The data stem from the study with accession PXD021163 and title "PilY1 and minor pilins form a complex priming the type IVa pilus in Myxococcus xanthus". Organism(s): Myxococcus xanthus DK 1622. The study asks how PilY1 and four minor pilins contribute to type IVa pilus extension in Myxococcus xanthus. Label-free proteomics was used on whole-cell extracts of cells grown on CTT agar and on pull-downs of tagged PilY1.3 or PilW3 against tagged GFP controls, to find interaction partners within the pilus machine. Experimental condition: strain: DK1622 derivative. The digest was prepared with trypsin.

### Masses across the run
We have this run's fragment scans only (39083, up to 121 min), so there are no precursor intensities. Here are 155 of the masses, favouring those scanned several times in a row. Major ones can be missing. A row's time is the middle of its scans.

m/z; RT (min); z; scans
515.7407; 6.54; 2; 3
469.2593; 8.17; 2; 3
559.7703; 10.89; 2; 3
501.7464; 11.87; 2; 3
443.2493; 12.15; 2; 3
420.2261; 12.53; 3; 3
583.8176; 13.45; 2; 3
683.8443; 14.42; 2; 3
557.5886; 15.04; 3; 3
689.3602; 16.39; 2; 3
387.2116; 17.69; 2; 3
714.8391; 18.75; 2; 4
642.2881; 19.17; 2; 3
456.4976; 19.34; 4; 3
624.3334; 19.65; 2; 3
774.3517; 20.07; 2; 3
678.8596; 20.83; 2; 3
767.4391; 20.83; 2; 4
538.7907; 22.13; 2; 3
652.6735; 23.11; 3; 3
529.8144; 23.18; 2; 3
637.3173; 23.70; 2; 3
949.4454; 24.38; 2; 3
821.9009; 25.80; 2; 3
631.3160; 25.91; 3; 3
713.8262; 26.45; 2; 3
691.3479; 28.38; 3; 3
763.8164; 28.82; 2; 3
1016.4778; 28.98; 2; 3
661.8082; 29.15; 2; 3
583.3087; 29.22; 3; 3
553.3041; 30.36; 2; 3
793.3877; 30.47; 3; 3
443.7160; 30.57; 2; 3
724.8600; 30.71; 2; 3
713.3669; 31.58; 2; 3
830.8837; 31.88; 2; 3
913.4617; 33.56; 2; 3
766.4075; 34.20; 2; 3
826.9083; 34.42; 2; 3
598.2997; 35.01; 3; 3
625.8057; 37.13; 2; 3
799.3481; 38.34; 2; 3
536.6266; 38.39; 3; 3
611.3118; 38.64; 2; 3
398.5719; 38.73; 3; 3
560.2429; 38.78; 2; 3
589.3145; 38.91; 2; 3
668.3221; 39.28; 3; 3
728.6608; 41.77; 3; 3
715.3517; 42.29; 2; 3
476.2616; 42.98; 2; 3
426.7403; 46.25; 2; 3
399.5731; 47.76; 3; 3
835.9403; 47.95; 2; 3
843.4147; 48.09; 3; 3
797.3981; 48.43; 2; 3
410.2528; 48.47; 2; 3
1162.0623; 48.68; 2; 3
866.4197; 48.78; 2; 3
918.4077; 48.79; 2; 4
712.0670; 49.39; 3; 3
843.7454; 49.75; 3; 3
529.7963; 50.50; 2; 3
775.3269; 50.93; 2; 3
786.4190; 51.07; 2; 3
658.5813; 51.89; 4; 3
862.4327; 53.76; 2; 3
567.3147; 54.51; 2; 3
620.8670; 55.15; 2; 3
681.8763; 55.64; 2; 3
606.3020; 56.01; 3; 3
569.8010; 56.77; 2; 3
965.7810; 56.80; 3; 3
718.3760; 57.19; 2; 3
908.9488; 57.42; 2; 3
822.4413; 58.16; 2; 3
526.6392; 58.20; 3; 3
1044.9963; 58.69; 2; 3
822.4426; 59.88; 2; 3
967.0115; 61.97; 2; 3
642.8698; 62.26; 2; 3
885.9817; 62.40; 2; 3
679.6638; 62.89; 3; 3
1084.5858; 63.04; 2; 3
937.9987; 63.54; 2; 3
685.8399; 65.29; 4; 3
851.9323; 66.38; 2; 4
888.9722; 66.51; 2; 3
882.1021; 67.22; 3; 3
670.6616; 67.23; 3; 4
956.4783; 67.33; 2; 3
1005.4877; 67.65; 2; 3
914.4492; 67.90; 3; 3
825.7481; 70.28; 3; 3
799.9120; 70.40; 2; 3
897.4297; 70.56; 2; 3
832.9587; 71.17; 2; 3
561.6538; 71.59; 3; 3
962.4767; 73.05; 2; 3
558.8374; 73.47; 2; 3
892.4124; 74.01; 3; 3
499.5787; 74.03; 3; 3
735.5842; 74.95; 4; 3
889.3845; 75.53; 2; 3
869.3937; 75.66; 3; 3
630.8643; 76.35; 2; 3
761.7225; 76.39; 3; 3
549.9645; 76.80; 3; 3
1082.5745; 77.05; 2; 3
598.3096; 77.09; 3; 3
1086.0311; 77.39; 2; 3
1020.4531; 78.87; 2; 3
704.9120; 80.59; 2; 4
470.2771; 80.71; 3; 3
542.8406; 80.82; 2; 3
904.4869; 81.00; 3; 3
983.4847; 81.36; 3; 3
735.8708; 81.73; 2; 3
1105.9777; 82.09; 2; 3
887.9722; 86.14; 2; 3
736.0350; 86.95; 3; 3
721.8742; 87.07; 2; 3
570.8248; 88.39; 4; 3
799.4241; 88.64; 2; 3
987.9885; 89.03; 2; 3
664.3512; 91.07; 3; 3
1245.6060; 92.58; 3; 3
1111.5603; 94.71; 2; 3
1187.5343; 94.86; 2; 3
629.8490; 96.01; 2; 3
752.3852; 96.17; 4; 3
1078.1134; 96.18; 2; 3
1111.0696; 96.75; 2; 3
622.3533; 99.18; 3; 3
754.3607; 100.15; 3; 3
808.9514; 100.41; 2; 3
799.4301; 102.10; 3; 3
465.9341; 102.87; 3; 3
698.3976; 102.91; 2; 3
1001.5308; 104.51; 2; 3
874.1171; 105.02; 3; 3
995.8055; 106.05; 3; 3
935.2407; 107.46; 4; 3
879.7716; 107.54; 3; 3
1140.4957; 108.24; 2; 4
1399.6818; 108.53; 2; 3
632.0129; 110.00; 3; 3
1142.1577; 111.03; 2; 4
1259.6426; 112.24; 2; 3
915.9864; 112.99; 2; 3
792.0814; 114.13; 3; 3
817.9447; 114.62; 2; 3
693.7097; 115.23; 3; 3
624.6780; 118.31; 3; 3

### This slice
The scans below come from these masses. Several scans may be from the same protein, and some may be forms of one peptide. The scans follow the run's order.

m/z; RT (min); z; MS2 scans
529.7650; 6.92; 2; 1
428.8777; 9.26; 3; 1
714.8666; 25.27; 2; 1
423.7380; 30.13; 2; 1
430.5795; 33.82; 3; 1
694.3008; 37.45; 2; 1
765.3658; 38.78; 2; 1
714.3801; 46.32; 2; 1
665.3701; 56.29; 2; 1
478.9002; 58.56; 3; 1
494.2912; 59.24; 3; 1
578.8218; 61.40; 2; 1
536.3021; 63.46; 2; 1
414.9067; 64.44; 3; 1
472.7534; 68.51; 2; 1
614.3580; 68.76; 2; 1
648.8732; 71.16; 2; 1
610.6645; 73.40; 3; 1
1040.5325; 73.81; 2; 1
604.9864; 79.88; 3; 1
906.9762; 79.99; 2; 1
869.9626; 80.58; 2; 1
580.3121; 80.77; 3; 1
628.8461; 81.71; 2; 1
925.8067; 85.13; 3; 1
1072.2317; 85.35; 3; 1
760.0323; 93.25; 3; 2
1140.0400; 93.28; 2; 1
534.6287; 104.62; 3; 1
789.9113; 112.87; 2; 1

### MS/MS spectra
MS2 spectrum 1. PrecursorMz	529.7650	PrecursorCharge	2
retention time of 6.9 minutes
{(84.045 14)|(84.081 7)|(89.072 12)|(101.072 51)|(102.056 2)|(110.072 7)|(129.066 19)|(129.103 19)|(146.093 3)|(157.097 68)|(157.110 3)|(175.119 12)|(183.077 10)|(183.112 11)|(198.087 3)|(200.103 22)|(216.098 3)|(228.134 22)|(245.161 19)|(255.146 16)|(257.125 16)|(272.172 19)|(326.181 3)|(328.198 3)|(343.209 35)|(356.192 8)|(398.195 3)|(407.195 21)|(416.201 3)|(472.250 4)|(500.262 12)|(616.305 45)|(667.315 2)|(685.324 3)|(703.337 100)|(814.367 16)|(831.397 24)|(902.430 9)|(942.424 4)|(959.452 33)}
Proposed sequence: VGAQSSGEAPR
Probability correct: 99%
Matched peaks:
703.337: y7
157.097: b2
101.072: Q immonium
616.305: y6
343.209: y3
959.452: y10
831.397: y8
200.103: internal AQ
228.134: b3
407.195: y8-H2O^2
272.172: y2
129.066: internal GA
129.103: a2
814.367: y8-NH3
255.146: y2-NH3
257.125: internal GAQ
84.045: E-H2O immonium
175.119: y1
902.430: y9
356.192: b4
472.250: y4
942.424: y10-NH3
685.324: y7-H2O
157.110: y1-H2O
326.181: y3-NH3
198.087: internal QS-H2O
328.198: a4
216.098: internal QS
416.201: y8^2
102.056: E immonium

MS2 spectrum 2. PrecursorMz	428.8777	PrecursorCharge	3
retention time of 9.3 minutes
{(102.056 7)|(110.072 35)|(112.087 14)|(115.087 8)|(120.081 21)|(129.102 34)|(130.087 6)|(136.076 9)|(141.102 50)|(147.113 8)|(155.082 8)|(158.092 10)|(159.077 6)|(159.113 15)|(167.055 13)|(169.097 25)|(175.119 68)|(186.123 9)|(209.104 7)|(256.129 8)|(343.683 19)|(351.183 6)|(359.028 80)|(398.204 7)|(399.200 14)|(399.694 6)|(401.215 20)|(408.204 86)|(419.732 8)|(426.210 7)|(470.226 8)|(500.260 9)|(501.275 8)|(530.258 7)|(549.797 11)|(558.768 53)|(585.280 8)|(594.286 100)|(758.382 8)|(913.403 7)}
Proposed sequence: PASVDEREPER
Probability correct: 99%
Matched peaks:
594.286: y10^2
408.204: y6^2
175.119: y1
558.768: y9^2
141.102: a2
169.097: b2
401.215: y3
343.683: y5^2
399.200: y6-H2O^2
112.087: R-NH3 immonium
158.092: y1-NH3
585.280: y10-H2O^2
256.129: b3
470.226: b5
530.258: y4
102.056: E immonium
913.403: y7-NH3
399.694: y6-NH3^2
159.077: internal AS

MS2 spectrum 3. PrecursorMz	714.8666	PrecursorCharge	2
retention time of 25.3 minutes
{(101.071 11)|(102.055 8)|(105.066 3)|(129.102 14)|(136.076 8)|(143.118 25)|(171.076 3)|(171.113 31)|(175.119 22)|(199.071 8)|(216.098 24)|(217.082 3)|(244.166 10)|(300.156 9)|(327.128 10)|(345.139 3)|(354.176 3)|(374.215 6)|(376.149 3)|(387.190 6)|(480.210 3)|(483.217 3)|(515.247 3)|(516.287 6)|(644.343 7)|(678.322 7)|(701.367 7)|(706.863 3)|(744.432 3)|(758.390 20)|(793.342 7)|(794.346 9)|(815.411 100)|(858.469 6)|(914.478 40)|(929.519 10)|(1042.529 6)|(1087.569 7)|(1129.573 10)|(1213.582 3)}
Proposed sequence: GLESQVGGGGAGNAVR
Probability correct: 99%
Matched peaks:
815.411: y10
914.478: y11
171.113: b2
143.118: a2
216.098: internal SQ
175.119: y1
758.390: y9
101.071: Q immonium
1129.573: y13
327.128: internal ESQ-H2O
300.156: b3
102.055: E immonium
199.071: internal ES-H2O
701.367: y8
644.343: y7
1042.529: y12
387.190: b4
516.287: y5
515.247: b5
217.082: internal ES
345.139: internal ESQ

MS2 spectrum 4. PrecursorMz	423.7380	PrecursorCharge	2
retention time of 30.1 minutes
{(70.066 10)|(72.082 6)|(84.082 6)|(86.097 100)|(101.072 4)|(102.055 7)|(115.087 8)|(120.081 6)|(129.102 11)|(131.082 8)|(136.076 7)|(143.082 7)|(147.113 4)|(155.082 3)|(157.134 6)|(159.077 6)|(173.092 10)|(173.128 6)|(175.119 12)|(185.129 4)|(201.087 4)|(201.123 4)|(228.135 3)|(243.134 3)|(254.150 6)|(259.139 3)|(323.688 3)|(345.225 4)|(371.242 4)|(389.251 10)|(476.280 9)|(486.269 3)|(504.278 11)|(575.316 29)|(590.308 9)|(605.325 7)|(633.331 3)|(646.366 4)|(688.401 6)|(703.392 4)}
Proposed sequence: ASIADITR
Probability correct: 99%
Matched peaks:
86.097: L/I immonium
575.316: y5
175.119: y1
504.278: y4
389.251: y3
131.082: a2
688.401: y6
173.128: internal SI-CO
159.077: b2
157.134: internal IA-CO
254.150: b3-H2O
201.123: internal SI
371.242: y3-H2O
185.129: internal IA
486.269: y4-H2O
259.139: y2-NH3

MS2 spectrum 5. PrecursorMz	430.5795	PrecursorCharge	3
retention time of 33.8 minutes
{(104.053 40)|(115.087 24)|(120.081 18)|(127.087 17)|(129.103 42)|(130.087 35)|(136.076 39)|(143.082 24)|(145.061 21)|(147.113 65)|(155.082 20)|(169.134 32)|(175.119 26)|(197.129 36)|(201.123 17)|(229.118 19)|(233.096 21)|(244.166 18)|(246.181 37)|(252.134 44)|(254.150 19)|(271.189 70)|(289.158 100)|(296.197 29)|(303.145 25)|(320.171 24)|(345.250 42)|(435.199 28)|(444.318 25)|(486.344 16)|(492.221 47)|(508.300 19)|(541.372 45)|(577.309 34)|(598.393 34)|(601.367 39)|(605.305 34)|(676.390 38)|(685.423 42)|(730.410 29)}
Proposed sequence: YRN[Deamidated]GLSGPVVVK
Probability correct: 99%
Matched peaks:
271.189: y5^2
147.113: y1
492.221: b4
541.372: y5
345.250: y3
129.103: y1-H2O
685.423: y7
136.076: Y immonium
246.181: y2
197.129: internal PV
130.087: y1-NH3
577.309: a5
598.393: y6
605.305: b5
169.134: internal PV-CO
296.197: internal PVV
435.199: b3
303.145: b2-NH3
444.318: y4
320.171: b2
145.061: internal SG
155.082: internal GP
254.150: internal GPV
201.123: internal LS
127.087: internal GP-CO

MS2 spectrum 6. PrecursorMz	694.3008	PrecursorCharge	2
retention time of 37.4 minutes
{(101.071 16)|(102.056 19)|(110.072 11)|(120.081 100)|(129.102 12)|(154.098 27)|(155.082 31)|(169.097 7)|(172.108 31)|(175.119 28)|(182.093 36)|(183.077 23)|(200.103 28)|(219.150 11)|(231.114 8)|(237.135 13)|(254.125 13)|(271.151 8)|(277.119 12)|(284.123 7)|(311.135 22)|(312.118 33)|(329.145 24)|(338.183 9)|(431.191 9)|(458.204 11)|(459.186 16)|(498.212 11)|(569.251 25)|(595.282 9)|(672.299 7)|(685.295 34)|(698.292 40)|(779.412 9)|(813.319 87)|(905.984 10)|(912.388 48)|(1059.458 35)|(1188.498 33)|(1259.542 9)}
Proposed sequence: QAEFVDEAC[Carbamidomethyl]YR
Probability correct: 99%
Matched peaks:
120.081: F immonium
813.319: y6
912.388: y7
698.292: y5
182.093: b2-H2O
1059.458: y8
685.295: precursor-H2O^2
312.118: b3-NH3
1188.498: y9
172.108: a2
200.103: b2
175.119: y1
569.251: y4
329.145: b3
183.077: b2-NH3
311.135: b3-H2O
102.056: E immonium
459.186: b4-NH3
101.071: a1
277.119: internal EF
458.204: b4-H2O
498.212: y3
1259.542: y10
338.183: y2
672.299: b6-H2O

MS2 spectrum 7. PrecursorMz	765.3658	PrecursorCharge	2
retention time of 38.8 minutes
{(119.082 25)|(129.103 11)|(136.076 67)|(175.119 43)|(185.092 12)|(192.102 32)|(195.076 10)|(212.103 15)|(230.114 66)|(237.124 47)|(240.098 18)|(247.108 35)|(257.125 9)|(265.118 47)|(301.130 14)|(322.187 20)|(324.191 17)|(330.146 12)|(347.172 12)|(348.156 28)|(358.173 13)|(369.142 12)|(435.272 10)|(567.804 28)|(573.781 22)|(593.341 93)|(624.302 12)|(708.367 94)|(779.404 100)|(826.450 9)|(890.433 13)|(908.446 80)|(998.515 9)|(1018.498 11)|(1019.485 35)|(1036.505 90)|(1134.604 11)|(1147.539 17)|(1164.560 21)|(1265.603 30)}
Proposed sequence: YTTQQEAN[Deamidated]GTLFR
Probability correct: 99%
Matched peaks:
779.404: y7
708.367: y6
593.341: y5
1036.505: y9
908.446: y8
136.076: Y immonium
230.114: internal TQ
237.124: a2
265.118: b2
175.119: y1
247.108: b2-H2O
1019.485: y9-NH3
1265.603: y11
348.156: b3-H2O
573.781: y10-H2O^2
1164.560: y10
322.187: y2
1147.539: y10-NH3
212.103: internal TQ-H2O
358.173: internal TQQ
890.433: y8-H2O
624.302: y11-H2O^2
1018.498: y9-H2O
435.272: y3
257.125: internal QQ

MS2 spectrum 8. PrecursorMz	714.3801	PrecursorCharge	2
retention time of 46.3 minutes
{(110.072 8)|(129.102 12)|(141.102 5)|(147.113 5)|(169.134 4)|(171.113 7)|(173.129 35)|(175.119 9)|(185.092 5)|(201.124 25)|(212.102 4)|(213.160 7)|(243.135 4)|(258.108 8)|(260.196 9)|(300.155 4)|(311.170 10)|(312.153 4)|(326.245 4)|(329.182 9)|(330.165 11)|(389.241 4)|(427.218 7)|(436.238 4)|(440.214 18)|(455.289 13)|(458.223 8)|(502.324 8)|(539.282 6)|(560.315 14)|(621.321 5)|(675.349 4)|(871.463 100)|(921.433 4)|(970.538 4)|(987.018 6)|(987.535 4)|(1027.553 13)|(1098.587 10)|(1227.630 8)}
Proposed sequence: TVEAGVPVDLGSQR
Probability correct: 99%
Matched peaks:
871.463: y8
173.129: a2
201.124: b2
440.214: b5-H2O
560.315: y5
1027.553: y10
330.165: b3
1098.587: y11
175.119: y1
458.223: b5
258.108: internal EAG
1227.630: y12
171.113: internal LG
539.282: b6-H2O
300.155: internal VEA
312.153: b3-H2O
970.538: y9
436.238: y8^2
675.349: y6

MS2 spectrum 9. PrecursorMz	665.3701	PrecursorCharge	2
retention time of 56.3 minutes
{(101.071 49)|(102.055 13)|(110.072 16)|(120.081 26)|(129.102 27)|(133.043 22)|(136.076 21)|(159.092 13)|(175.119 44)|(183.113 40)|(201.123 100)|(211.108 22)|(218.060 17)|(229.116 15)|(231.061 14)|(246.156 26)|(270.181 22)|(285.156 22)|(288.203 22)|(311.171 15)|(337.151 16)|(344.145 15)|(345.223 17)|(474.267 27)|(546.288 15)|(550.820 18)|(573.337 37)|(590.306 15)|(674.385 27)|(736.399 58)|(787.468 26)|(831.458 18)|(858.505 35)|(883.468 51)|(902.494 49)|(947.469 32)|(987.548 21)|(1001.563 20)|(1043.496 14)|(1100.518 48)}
Proposed sequence: LSQVAELTLEAR
Probability correct: 99%
Matched peaks:
201.123: b2
902.494: y8
101.071: Q immonium
175.119: y1
183.113: b2-H2O
246.156: y2
1001.563: y9
831.458: y7
311.171: b3-H2O
102.055: E immonium
Probably mixed in: DDLEALKEELR/2 at m/z 665.85, with b2 231.061, y2 288.203, b3 344.145, y4 546.288, y5 674.385, y6 787.468, y7 858.505, y8 987.548, b9 1043.496

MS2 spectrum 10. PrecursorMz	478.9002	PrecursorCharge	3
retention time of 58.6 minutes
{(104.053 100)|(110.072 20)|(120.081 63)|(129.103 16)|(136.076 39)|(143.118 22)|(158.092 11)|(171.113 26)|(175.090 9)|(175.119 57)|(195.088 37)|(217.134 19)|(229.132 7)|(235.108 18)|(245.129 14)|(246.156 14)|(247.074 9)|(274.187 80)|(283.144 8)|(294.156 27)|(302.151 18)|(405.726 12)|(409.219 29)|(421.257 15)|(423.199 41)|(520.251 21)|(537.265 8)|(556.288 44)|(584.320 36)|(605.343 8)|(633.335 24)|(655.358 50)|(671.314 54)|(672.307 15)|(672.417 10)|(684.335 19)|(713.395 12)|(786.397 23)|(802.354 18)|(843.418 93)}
Proposed sequence: GHVEPLMDFYAR
Probability correct: 99%
Matched peaks:
104.053: M immonium
120.081: F immonium
175.119: y1
671.314: y5
556.288: y4
423.199: b4
136.076: Y immonium
195.088: b2
409.219: y3
294.156: b3
633.335: b6
520.251: b5
110.072: H immonium
802.354: y6
235.108: internal YA
246.156: y2
158.092: y1-NH3
247.074: internal MD
605.343: a6
229.132: y2-NH3
Probably mixed in: IGMAYFVR/2 at m/z 478.76, with b2 171.113, y2 274.187, b3 302.151, y3 421.257, y4 584.320, y5 655.358, y6 786.397, y7 843.418

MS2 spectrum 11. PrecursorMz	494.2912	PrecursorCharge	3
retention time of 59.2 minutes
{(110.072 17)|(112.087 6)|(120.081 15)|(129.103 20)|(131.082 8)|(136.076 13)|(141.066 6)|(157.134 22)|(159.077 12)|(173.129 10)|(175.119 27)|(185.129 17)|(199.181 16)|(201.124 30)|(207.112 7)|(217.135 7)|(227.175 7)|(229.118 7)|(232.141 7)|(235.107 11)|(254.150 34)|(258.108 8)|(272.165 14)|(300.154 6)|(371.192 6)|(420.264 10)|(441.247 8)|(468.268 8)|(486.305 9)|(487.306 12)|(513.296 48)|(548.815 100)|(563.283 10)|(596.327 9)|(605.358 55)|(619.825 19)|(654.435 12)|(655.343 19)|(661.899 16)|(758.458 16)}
Proposed sequence: ASLLAGELLQGRPR
Probability correct: 99%
Matched peaks:
548.815: y10^2
605.358: b12^2
254.150: b3-H2O
201.124: internal SL
175.119: y1
157.134: internal LA-CO
185.129: internal LA
199.181: internal LL-CO
661.899: y12^2
159.077: b2
420.264: y7^2
173.129: internal SL-CO
596.327: y5-NH3
131.082: a2
468.268: y4-NH3
258.108: internal AGE
227.175: internal LL
141.066: b2-H2O
371.192: internal LAGE
300.154: internal GEL
112.087: R-NH3 immonium

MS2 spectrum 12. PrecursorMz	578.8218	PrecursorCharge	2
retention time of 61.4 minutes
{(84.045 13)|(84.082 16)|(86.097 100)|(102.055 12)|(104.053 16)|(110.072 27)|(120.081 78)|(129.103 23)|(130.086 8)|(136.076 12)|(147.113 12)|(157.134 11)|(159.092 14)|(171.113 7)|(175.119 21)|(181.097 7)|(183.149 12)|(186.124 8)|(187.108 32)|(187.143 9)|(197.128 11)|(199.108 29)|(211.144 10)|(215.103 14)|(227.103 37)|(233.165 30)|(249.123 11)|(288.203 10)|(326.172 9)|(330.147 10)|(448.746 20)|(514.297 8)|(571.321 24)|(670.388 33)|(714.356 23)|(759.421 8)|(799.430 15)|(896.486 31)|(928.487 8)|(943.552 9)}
Proposed sequence: FLPEVGPELR
Probability correct: 99%
Matched peaks:
86.097: L/I immonium
120.081: F immonium
227.103: internal PE
670.388: y6
896.486: y8
233.165: a2
199.108: internal PE-CO
571.321: y5
175.119: y1
448.746: y8^2
799.430: y7
84.045: E-H2O immonium
183.149: internal LP-CO
102.055: E immonium
211.144: internal LP
288.203: y2
326.172: internal PEV
514.297: y4

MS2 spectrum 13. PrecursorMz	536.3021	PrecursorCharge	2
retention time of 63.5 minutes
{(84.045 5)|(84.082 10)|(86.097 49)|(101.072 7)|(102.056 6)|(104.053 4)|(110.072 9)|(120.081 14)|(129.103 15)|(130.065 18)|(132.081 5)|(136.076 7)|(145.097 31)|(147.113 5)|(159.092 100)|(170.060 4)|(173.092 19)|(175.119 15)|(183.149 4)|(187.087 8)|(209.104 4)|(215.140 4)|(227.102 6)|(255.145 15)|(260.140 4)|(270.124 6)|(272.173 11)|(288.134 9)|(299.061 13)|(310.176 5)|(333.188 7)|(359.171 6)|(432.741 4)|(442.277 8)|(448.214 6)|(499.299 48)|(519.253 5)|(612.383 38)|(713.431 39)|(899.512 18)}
Proposed sequence: TAWTLGGLPR
Probability correct: 99%
Matched peaks:
159.092: W immonium
86.097: L/I immonium
499.299: y5
713.431: y7
612.383: y6
145.097: a2
173.092: b2
899.512: y8
255.145: y2-NH3
175.119: y1
272.173: y2
288.134: internal WT
442.277: y4
359.171: b3
270.124: internal WT-H2O
260.140: internal WT-CO
215.140: internal TL

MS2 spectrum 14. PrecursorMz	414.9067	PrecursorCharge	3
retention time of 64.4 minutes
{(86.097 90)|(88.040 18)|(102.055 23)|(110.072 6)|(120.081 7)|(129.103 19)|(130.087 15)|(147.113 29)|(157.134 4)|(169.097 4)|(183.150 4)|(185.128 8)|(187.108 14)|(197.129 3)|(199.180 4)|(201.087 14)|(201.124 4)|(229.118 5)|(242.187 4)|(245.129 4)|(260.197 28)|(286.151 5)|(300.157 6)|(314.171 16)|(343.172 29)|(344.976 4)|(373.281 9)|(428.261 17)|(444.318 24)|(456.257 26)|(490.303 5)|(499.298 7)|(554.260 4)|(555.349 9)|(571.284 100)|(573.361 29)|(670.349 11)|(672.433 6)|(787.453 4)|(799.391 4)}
Proposed sequence: REGLDVEALLK
Probability correct: 99%
Matched peaks:
571.284: b5
86.097: L/I immonium
343.172: b3
147.113: y1
573.361: y5
260.197: y2
456.257: b4
444.318: y4
102.055: E immonium
129.103: y1-H2O
88.040: D immonium
428.261: a4
314.171: internal EAL
130.087: y1-NH3
201.087: internal EA
670.349: b6
373.281: y3
555.349: y5-H2O
185.128: internal AL
672.433: y6
300.157: internal EGL
286.151: b2
229.118: internal LD
157.134: internal AL-CO
201.124: internal LD-CO
554.260: b5-NH3
787.453: y7
799.391: b7
242.187: y2-H2O

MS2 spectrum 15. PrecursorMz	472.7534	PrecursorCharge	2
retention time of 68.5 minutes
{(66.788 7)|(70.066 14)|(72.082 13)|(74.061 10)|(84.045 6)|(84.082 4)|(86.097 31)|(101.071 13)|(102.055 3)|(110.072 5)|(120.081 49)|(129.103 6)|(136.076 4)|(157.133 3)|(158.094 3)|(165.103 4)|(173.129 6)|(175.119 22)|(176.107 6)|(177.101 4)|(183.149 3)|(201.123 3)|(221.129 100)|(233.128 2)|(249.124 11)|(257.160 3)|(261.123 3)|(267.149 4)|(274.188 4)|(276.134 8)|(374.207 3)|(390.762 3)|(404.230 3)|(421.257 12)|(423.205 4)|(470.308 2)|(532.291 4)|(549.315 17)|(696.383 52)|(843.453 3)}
Proposed sequence: TFFQFVR
Probability correct: 99%
Matched peaks:
221.129: a2
696.383: y5
120.081: F immonium
175.119: y1
549.315: y4
72.082: V immonium
101.071: Q immonium
421.257: y3
249.124: b2
74.061: a1
276.134: internal FQ
84.045: Q-NH3 immonium
532.291: y4-NH3
423.205: internal FFQ
274.188: y2
404.230: y3-NH3
158.094: y1-NH3
257.160: y2-NH3
843.453: y6

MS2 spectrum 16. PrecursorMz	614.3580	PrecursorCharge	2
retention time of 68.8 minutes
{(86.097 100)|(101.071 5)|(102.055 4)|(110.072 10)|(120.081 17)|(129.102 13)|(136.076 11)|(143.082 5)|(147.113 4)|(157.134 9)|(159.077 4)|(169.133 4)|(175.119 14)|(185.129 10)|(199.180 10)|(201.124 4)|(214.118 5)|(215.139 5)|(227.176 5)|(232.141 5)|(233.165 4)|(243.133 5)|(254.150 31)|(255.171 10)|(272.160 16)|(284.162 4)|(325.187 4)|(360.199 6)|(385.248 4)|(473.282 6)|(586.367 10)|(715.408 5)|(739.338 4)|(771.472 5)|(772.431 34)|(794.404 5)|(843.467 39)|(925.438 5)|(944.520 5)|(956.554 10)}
Proposed sequence: ASLLAGELLQGR
Probability correct: 99%
Matched peaks:
86.097: L/I immonium
843.467: y8
772.431: y7
254.150: b3-H2O
272.160: b3
175.119: y1
956.554: y9
586.367: y5
199.180: internal LL-CO
185.129: internal LA
157.134: internal LA-CO
360.199: y3
473.282: y4
232.141: y2
243.133: internal EL
227.176: internal LL
215.139: internal EL-CO
715.408: y6
101.071: Q immonium
201.124: internal SL
385.248: b4
159.077: b2
102.055: E immonium

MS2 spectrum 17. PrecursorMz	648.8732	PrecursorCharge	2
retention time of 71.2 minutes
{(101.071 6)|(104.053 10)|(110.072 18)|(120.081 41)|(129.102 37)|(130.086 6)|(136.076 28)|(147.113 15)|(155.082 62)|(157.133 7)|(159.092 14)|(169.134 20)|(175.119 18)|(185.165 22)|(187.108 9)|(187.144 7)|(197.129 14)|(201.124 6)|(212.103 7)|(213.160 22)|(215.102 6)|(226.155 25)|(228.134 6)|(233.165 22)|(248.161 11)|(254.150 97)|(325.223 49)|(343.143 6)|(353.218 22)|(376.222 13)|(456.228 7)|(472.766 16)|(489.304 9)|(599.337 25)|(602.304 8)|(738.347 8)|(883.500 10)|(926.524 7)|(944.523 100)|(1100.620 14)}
Proposed sequence: VPGVPNMLLGATK
Probability correct: 99%
Matched peaks:
944.523: y9
254.150: b3
155.082: internal PG
325.223: a4
129.102: y1-H2O
599.337: y12^2
226.155: a3
353.218: b4
169.134: a2
472.766: y9^2
147.113: y1
197.129: b2
1100.620: y11
376.222: y4
248.161: y2
104.053: M immonium
489.304: y5
212.103: internal PN
456.228: internal PNML
130.086: y1-NH3
343.143: internal PNM

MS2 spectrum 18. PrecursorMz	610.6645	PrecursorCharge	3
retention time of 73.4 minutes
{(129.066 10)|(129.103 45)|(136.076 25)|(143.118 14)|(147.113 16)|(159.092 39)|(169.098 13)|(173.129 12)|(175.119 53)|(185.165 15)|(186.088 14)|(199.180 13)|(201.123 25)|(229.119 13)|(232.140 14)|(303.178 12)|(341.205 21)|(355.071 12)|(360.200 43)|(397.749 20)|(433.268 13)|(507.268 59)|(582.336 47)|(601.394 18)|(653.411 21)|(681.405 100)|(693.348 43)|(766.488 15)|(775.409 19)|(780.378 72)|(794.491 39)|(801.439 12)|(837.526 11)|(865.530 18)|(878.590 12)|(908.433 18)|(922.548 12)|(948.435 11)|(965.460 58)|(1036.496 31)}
Proposed sequence: GRPASLVLAGQSWFGAGR
Probability correct: 99%
Matched peaks:
681.405: b7
780.378: y7
507.268: y5
965.460: y9
175.119: y1
582.336: b6
693.348: y6
360.200: y4
794.491: b8
159.092: W immonium
1036.496: y10
201.123: internal SL
341.205: b7^2
653.411: a7
397.749: b8^2
908.433: y8
865.530: b9
186.088: internal GQ
232.140: y2
433.268: b9^2
169.098: internal PA
303.178: y3
922.548: b10
173.129: internal SL-CO
948.435: y9-NH3
837.526: a9
129.066: internal AG

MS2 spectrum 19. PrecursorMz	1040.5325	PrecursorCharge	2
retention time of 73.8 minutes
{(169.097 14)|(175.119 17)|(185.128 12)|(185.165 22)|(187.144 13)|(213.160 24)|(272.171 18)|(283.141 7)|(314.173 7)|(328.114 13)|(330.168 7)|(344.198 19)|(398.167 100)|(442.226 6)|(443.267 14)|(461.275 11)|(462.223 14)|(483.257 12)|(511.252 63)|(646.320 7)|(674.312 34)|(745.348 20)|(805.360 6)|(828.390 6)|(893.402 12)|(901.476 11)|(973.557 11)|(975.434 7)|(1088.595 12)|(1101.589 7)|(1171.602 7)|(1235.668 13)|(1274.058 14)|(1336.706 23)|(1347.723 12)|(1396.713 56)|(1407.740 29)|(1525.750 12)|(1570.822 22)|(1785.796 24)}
Proposed sequence: ALEQLEPQWFSTHAAVPR
Probability correct: 90%
Matched peaks:
1396.713: y12
272.171: y2
175.119: y1
1525.750: y13
185.128: b2
314.173: b3
1171.602: y10
442.226: b4

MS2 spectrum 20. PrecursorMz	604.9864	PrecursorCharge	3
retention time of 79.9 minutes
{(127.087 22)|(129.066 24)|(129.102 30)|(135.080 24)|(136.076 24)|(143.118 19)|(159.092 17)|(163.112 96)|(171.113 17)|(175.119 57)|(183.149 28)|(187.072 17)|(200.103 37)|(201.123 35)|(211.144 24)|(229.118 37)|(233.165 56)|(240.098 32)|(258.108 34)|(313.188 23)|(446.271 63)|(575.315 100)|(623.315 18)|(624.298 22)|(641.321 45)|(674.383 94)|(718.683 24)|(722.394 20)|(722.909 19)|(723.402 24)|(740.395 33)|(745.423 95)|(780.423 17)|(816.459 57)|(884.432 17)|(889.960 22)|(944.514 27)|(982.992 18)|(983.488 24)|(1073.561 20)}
Proposed sequence: QAIAQEVEQAAVEATVR
Probability correct: 99%
Matched peaks:
575.315: y5
745.423: y7
674.383: y6
446.271: y4
175.119: y1
816.459: y8
641.321: b6
200.103: b2
229.118: internal EV
201.123: internal TV
258.108: internal QE
740.395: b7
240.098: internal QE-H2O
944.514: y9
313.188: b3
624.298: b6-NH3
1073.561: y10
143.118: internal AV-CO
623.315: b6-H2O
171.113: internal AV

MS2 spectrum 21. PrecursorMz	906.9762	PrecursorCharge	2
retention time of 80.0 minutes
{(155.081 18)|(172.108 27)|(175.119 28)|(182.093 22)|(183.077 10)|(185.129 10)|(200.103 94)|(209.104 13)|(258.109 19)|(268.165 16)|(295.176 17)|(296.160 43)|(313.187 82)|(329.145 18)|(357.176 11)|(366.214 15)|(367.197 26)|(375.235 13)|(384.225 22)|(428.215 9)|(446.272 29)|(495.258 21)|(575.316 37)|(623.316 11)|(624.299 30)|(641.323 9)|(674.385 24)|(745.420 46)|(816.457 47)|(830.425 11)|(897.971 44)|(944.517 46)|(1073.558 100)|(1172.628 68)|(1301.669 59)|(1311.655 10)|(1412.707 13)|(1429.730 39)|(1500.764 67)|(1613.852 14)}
Same neutral mass as scan 20, in a different charge state and at about the same time. The peaks in common include scan 20's y1, y4, y5, y6, y7, y8, y9 and y10.
Proposed sequence: QAIAQEVEQAAVEATVR
Probability correct: 99%
Matched peaks:
1073.558: y10
200.103: b2
313.187: b3
1172.628: y11
1500.764: y14
1301.669: y12
816.457: y8
745.420: y7
944.517: y9
897.971: precursor-H2O^2
296.160: b3-NH3
1429.730: y13
575.316: y5
624.299: b6-NH3
446.272: y4
175.119: y1
172.108: a2
367.197: b4-NH3
674.385: y6
384.225: b4
182.093: b2-H2O
495.258: b5-NH3
258.109: internal QE
329.145: internal AQE
295.176: b3-H2O
366.214: b4-H2O
1613.852: y15
1412.707: y13-NH3
375.235: y3
623.316: b6-H2O
357.176: internal QEV
183.077: b2-NH3
185.129: internal AI
641.323: b6
428.215: internal AQEV

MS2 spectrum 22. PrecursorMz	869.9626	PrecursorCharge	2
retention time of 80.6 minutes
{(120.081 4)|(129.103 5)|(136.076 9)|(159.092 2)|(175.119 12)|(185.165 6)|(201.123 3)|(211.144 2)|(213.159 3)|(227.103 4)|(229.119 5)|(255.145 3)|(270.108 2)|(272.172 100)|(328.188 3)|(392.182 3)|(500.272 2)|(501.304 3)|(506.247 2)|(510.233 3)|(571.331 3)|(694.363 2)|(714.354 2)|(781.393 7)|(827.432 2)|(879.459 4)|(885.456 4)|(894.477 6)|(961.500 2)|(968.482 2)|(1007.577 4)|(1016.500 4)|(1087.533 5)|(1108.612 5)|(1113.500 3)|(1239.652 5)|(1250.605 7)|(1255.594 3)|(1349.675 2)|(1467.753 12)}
Proposed sequence: VLDTAMTLISHGLDPR
Probability correct: 99%
Matched peaks:
272.172: y2
175.119: y1
1467.753: b14
781.393: y7
185.165: a2
894.477: y8
1239.652: b12
1108.612: y10
1007.577: y9
328.188: b3
213.159: b2
255.145: y2-NH3
201.123: internal IS
500.272: b5
827.432: b8-H2O
694.363: y6
714.354: b7-H2O
Probably mixed in: EVYVYAMGQEPWLR/2 at m/z 870.93, with b2 229.119, b3 392.182, y7 885.456, y8 1016.500, y9 1087.533, y10 1250.605, y11 1349.675

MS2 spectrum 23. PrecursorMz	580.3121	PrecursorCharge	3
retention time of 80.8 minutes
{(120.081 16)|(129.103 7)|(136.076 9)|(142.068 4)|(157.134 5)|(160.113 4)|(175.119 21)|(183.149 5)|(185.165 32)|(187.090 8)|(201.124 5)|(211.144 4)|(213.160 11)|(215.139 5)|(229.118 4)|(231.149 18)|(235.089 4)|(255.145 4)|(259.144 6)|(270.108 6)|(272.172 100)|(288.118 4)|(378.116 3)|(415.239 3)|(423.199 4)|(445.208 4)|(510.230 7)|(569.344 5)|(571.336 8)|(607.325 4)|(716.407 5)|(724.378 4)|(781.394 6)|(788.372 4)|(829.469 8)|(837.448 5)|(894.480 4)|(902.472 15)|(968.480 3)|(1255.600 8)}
The same neutral mass as scan 22, in a different charge state and at about the same time. The peaks in common include that scan's b2, y1, y2, y7 and y8.
Proposed sequence: VLDTAMTLISHGLDPR
Probability correct: 90%
Matched peaks:
272.172: y2
185.165: a2
175.119: y1
213.160: b2
781.394: y7
270.108: internal DTA-H2O
215.139: internal TL
201.124: internal IS
423.199: internal HGLD
255.145: y2-NH3
229.118: internal LD
894.480: y8
288.118: internal DTA

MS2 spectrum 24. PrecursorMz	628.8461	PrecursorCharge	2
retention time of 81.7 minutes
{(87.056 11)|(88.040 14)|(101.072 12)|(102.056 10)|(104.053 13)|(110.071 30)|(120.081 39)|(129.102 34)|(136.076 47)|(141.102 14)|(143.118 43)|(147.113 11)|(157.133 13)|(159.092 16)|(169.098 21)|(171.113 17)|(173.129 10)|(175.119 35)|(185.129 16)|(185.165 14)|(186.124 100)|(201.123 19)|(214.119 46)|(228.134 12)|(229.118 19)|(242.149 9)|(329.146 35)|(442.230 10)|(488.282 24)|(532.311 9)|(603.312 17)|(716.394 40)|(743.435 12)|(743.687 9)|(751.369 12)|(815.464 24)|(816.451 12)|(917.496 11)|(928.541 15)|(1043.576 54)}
Proposed sequence: NVDLVLDALER
Probability correct: 99%
Matched peaks:
186.124: a2
1043.576: y9
214.119: b2
716.394: y6
329.146: b3
175.119: y1
815.464: y7
488.282: y4
229.118: internal DL
201.123: internal DL-CO
603.312: y5
185.129: internal AL
928.541: y8
88.040: D immonium
157.133: internal AL-CO
87.056: a1
102.056: E immonium
442.230: b4

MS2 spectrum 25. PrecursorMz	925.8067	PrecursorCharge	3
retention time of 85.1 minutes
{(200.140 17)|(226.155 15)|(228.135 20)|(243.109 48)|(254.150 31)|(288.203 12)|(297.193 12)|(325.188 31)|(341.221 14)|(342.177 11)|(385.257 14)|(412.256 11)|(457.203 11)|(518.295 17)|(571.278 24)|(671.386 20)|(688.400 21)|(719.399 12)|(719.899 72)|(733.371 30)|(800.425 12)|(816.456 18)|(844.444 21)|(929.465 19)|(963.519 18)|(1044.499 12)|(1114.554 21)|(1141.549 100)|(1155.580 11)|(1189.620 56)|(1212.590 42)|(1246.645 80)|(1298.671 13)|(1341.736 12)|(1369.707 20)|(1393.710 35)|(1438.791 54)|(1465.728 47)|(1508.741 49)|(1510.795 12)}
Proposed sequence: VASGSVYLFSGLQPGVAPDEEGTQPIR via the M+1 peak
Probability correct: 90%
Matched peaks:
1141.549: y10
1465.728: y14
1212.590: y11
325.188: internal PGVA
254.150: internal PGV
733.371: y14^2
571.278: y10^2
228.135: internal GVA
671.386: y6
929.465: y8
385.257: y3
1044.499: y9
288.203: y2
800.425: y7

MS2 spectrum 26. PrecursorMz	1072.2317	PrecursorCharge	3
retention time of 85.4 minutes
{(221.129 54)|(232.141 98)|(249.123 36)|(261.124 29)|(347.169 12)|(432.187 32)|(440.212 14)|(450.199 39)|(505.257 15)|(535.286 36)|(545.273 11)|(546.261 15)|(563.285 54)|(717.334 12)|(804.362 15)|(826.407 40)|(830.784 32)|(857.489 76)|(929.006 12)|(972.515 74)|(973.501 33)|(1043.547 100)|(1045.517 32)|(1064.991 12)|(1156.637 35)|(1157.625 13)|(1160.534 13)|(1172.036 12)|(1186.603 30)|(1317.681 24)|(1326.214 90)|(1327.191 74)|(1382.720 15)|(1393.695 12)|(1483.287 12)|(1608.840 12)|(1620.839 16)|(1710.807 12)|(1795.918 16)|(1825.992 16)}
Proposed sequence: no peptide assigned

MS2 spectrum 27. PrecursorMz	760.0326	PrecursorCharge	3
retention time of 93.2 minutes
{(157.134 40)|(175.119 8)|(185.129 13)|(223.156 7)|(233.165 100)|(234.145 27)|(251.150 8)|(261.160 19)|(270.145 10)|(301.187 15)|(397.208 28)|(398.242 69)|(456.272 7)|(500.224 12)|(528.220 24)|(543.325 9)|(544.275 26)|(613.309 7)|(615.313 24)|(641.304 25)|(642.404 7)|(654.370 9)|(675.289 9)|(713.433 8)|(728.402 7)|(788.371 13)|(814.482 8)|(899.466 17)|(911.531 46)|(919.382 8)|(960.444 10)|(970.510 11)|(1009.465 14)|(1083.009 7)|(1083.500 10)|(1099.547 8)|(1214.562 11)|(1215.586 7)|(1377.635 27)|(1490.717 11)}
Proposed sequence: LFGDAFHIYDEAGNLAFYSK
Probability correct: 99%
Matched peaks:
233.165: a2
157.134: internal LA-CO
397.208: y3
234.145: y2
1377.635: y12
544.275: y4
615.313: y5
261.160: b2
899.466: y8
1009.465: y18^2
788.371: b7
185.129: internal LA
1490.717: y13
970.510: y9
1214.562: y11
1099.547: y10
251.150: internal HI
728.402: y6
223.156: internal HI-CO
1083.009: y19^2

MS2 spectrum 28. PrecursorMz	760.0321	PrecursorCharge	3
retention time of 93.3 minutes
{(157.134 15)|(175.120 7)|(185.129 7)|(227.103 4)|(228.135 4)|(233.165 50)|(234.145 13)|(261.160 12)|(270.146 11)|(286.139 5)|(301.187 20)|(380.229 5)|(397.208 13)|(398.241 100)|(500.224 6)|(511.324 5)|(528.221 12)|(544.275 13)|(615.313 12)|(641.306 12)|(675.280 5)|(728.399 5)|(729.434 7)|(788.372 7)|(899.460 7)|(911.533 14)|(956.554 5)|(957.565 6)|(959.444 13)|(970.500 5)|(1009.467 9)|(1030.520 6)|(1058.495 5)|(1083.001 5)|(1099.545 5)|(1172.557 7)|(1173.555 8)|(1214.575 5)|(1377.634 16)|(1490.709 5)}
Same precursor as scan 27 and at about the same time. Shared peaks include that scan's y8, y9, y10, y11, y12, y13, y18^2 and y19^2.
Proposed sequence: LFGDAFHIYDEAGNLAFYSK
Probability correct: 99%
Matched peaks:
233.165: a2
1377.634: y12
544.275: y4
397.208: y3
234.145: y2
261.160: b2
615.313: y5
1009.467: y18^2
899.460: y8
788.372: b7
1490.709: y13
1214.575: y11
728.399: y6
1099.545: y10
1083.001: y19^2
970.500: y9
Probably mixed in: TMRPEVMGGVGGFGGLFALPPGK/3 at m/z 759.06, with y3 301.187, y4 398.241, y5 511.324, y7 729.434, y10 956.554, b9 959.444, b12 1172.557

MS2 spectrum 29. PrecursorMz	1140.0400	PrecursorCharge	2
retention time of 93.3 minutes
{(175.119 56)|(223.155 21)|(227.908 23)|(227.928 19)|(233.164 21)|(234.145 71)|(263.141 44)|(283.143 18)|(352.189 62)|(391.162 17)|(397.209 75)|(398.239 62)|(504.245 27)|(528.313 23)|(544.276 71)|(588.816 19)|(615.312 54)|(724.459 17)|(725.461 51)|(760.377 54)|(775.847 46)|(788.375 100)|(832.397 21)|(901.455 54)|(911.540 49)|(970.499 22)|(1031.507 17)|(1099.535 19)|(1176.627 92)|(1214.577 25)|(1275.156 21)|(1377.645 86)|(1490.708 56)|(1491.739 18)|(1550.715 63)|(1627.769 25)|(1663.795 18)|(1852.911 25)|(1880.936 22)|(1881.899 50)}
Proposed sequence: LFGDAFHIYDEAGNLAFYSK via the M+1 peak
Probability correct: 90%
Matched peaks:
788.375: b7
1377.645: y12
397.209: y3
234.145: y2
544.276: y4
1550.715: b14
1490.708: y13
615.312: y5
760.377: a7
901.455: b8
1881.899: b17
775.847: b14^2
504.245: b5
1214.577: y11
1627.769: y14
970.499: y9
832.397: b15^2
233.164: a2
1099.535: y10
1663.795: b15
391.162: internal FGDA

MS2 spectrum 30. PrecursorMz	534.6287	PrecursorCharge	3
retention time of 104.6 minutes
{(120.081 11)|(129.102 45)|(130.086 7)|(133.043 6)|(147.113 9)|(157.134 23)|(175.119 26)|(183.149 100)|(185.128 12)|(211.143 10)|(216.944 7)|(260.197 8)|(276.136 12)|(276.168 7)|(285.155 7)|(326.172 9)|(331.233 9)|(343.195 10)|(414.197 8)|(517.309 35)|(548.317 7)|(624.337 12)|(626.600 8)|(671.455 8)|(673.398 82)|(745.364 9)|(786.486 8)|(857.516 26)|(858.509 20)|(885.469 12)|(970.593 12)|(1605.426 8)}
Proposed sequence: C[Carbamidomethyl]LASALEALGVQLTR
Probability correct: 90%
Matched peaks:
673.398: y6
517.309: y4
175.119: y1
857.516: y8
343.195: internal QLT
745.364: b7
786.486: y7
285.155: internal GVQ
276.168: y2
133.043: a1

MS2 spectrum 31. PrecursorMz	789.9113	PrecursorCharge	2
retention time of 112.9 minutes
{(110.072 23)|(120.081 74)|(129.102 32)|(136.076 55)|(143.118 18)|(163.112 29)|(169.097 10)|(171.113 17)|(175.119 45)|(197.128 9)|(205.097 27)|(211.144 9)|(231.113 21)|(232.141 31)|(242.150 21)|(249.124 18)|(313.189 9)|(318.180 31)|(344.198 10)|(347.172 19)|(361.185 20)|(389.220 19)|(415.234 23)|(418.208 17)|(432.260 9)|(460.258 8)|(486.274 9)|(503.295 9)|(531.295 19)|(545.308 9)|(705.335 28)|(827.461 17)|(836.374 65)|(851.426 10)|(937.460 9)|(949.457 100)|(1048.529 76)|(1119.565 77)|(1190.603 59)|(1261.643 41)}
Proposed sequence: FGIAAAVLMC[Carbamidomethyl]AIEGR
Probability correct: 99%
Matched peaks:
949.457: y8
1119.565: y10
1048.529: y9
120.081: F immonium
836.374: y7
1190.603: y11
175.119: y1
1261.643: y12
232.141: y2
318.180: b3
705.335: y6
205.097: b2
242.150: internal GIA
361.185: y3
389.220: b4
531.295: b6
143.118: internal GI-CO
171.113: internal GI
344.198: internal VLM
545.308: y5
313.189: internal GIAA
503.295: a6
432.260: a5
460.258: b5

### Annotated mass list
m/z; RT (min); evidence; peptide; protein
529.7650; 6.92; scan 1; VGAQSSGEAPR; Glycosyl transferase, group 1 (Q1D1J1)
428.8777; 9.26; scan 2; PASVDEREPER; histidine kinase (Q1DED5)
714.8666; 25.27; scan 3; GLESQVGGGGAGNAVR; histidine kinase (Q1DED5)
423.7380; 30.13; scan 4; ASIADITR; Transcriptional regulator, TetR family (Q1DFS7)
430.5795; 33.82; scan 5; YRN[Deamidated]GLSGPVVVK; Serine/threonine protein kinase (Q1CVU5)
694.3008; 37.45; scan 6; QAEFVDEAC[Carbamidomethyl]YR; Transcriptional regulator, TetR family (Q1DFS7)
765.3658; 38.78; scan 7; YTTQQEAN[Deamidated]GTLFR; Lipoprotein (Q1D991)
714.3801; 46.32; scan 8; TVEAGVPVDLGSQR; Lipoprotein (Q1D991)
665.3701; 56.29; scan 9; LSQVAELTLEAR; Serine/threonine protein kinase (Q1CVU5)
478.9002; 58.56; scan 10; GHVEPLMDFYAR; Lipoprotein (Q1D991)
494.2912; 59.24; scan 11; ASLLAGELLQGRPR; Lipoprotein (Q1D991)
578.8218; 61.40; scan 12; FLPEVGPELR; histidine kinase (Q1DED5)
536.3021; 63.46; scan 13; TAWTLGGLPR; Glycosyl transferase, group 1 (Q1D1J1)
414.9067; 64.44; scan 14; REGLDVEALLK; Lipoprotein (Q1D991)
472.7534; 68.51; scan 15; TFFQFVR; Transcriptional regulator, TetR family (Q1DFS7)
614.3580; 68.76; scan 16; ASLLAGELLQGR; Lipoprotein (Q1D991)
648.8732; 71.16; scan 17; VPGVPNMLLGATK; Lipoprotein (Q1D991)
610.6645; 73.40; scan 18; GRPASLVLAGQSWFGAGR; Glycosyl transferase, group 1 (Q1D1J1)
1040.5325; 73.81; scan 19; ALEQLEPQWFSTHAAVPR; histidine kinase (Q1DED5)
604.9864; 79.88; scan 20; QAIAQEVEQAAVEATVR; Serine/threonine protein kinase (Q1CVU5)
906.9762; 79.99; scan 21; QAIAQEVEQAAVEATVR; Serine/threonine protein kinase (Q1CVU5)
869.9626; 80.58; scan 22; VLDTAMTLISHGLDPR; Transcriptional regulator, TetR family (Q1DFS7)
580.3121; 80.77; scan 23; VLDTAMTLISHGLDPR; Transcriptional regulator, TetR family (Q1DFS7)
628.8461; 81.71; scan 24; NVDLVLDALER; Glycosyl transferase, group 1 (Q1D1J1)
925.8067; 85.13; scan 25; VASGSVYLFSGLQPGVAPDEEGTQPIR via the M+1 peak; Lipoprotein (Q1D991)
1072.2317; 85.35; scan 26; unknown; -
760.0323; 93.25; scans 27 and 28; LFGDAFHIYDEAGNLAFYSK; Uncharacterized protein (Q1CWX8)
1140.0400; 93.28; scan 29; LFGDAFHIYDEAGNLAFYSK via the M+1 peak; Uncharacterized protein (Q1CWX8)
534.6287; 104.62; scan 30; C[Carbamidomethyl]LASALEALGVQLTR; Glycosyl transferase, group 1 (Q1D1J1)
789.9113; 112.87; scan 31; FGIAAAVLMC[Carbamidomethyl]AIEGR; Uncharacterized protein (Q1CWX8)

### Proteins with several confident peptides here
- Scans 1, 13, 18, 24 and 30: 5 peptides of Glycosyl transferase, group 1 (MXAN_5332, Q1D1J1). These scans cover residues 24-49, 55-64, 196-206 and 211-228 of its 361 residues.
- Scans 2, 3, 12 and 19: 4 peptides of histidine kinase (MXAN_0720, Q1DED5). These scans cover residues 33-43, 57-72, 341-358 and 540-549 of its 859 residues.
- Scans 4, 6, 15, 22 and 23: 4 peptides of Transcriptional regulator, TetR family (MXAN_0214, Q1DFS7). These scans cover residues 41-48, 103-109, 120-130 and 188-203 of its 247 residues.
- Scans 5, 9, 20 and 21: 3 peptides of Serine/threonine protein kinase (MXAN_7371, Q1CVU5). These scans cover residues 51-62, 335-351 and 394-405 of its 458 residues.
- Scans 7, 8, 10, 11, 14, 16, 17 and 25: 8 peptides of Lipoprotein (MXAN_2563, Q1D991). These scans cover residues 41-54, 128-139, 298-324, 403-413, 473-485, 502-515 and 555-567 of its 610 residues.
- Scans 27, 28, 29 and 31: 2 peptides of Uncharacterized protein (MXAN_6981, Q1CWX8). These scans cover residues 36-55 and 193-207 of its 209 residues.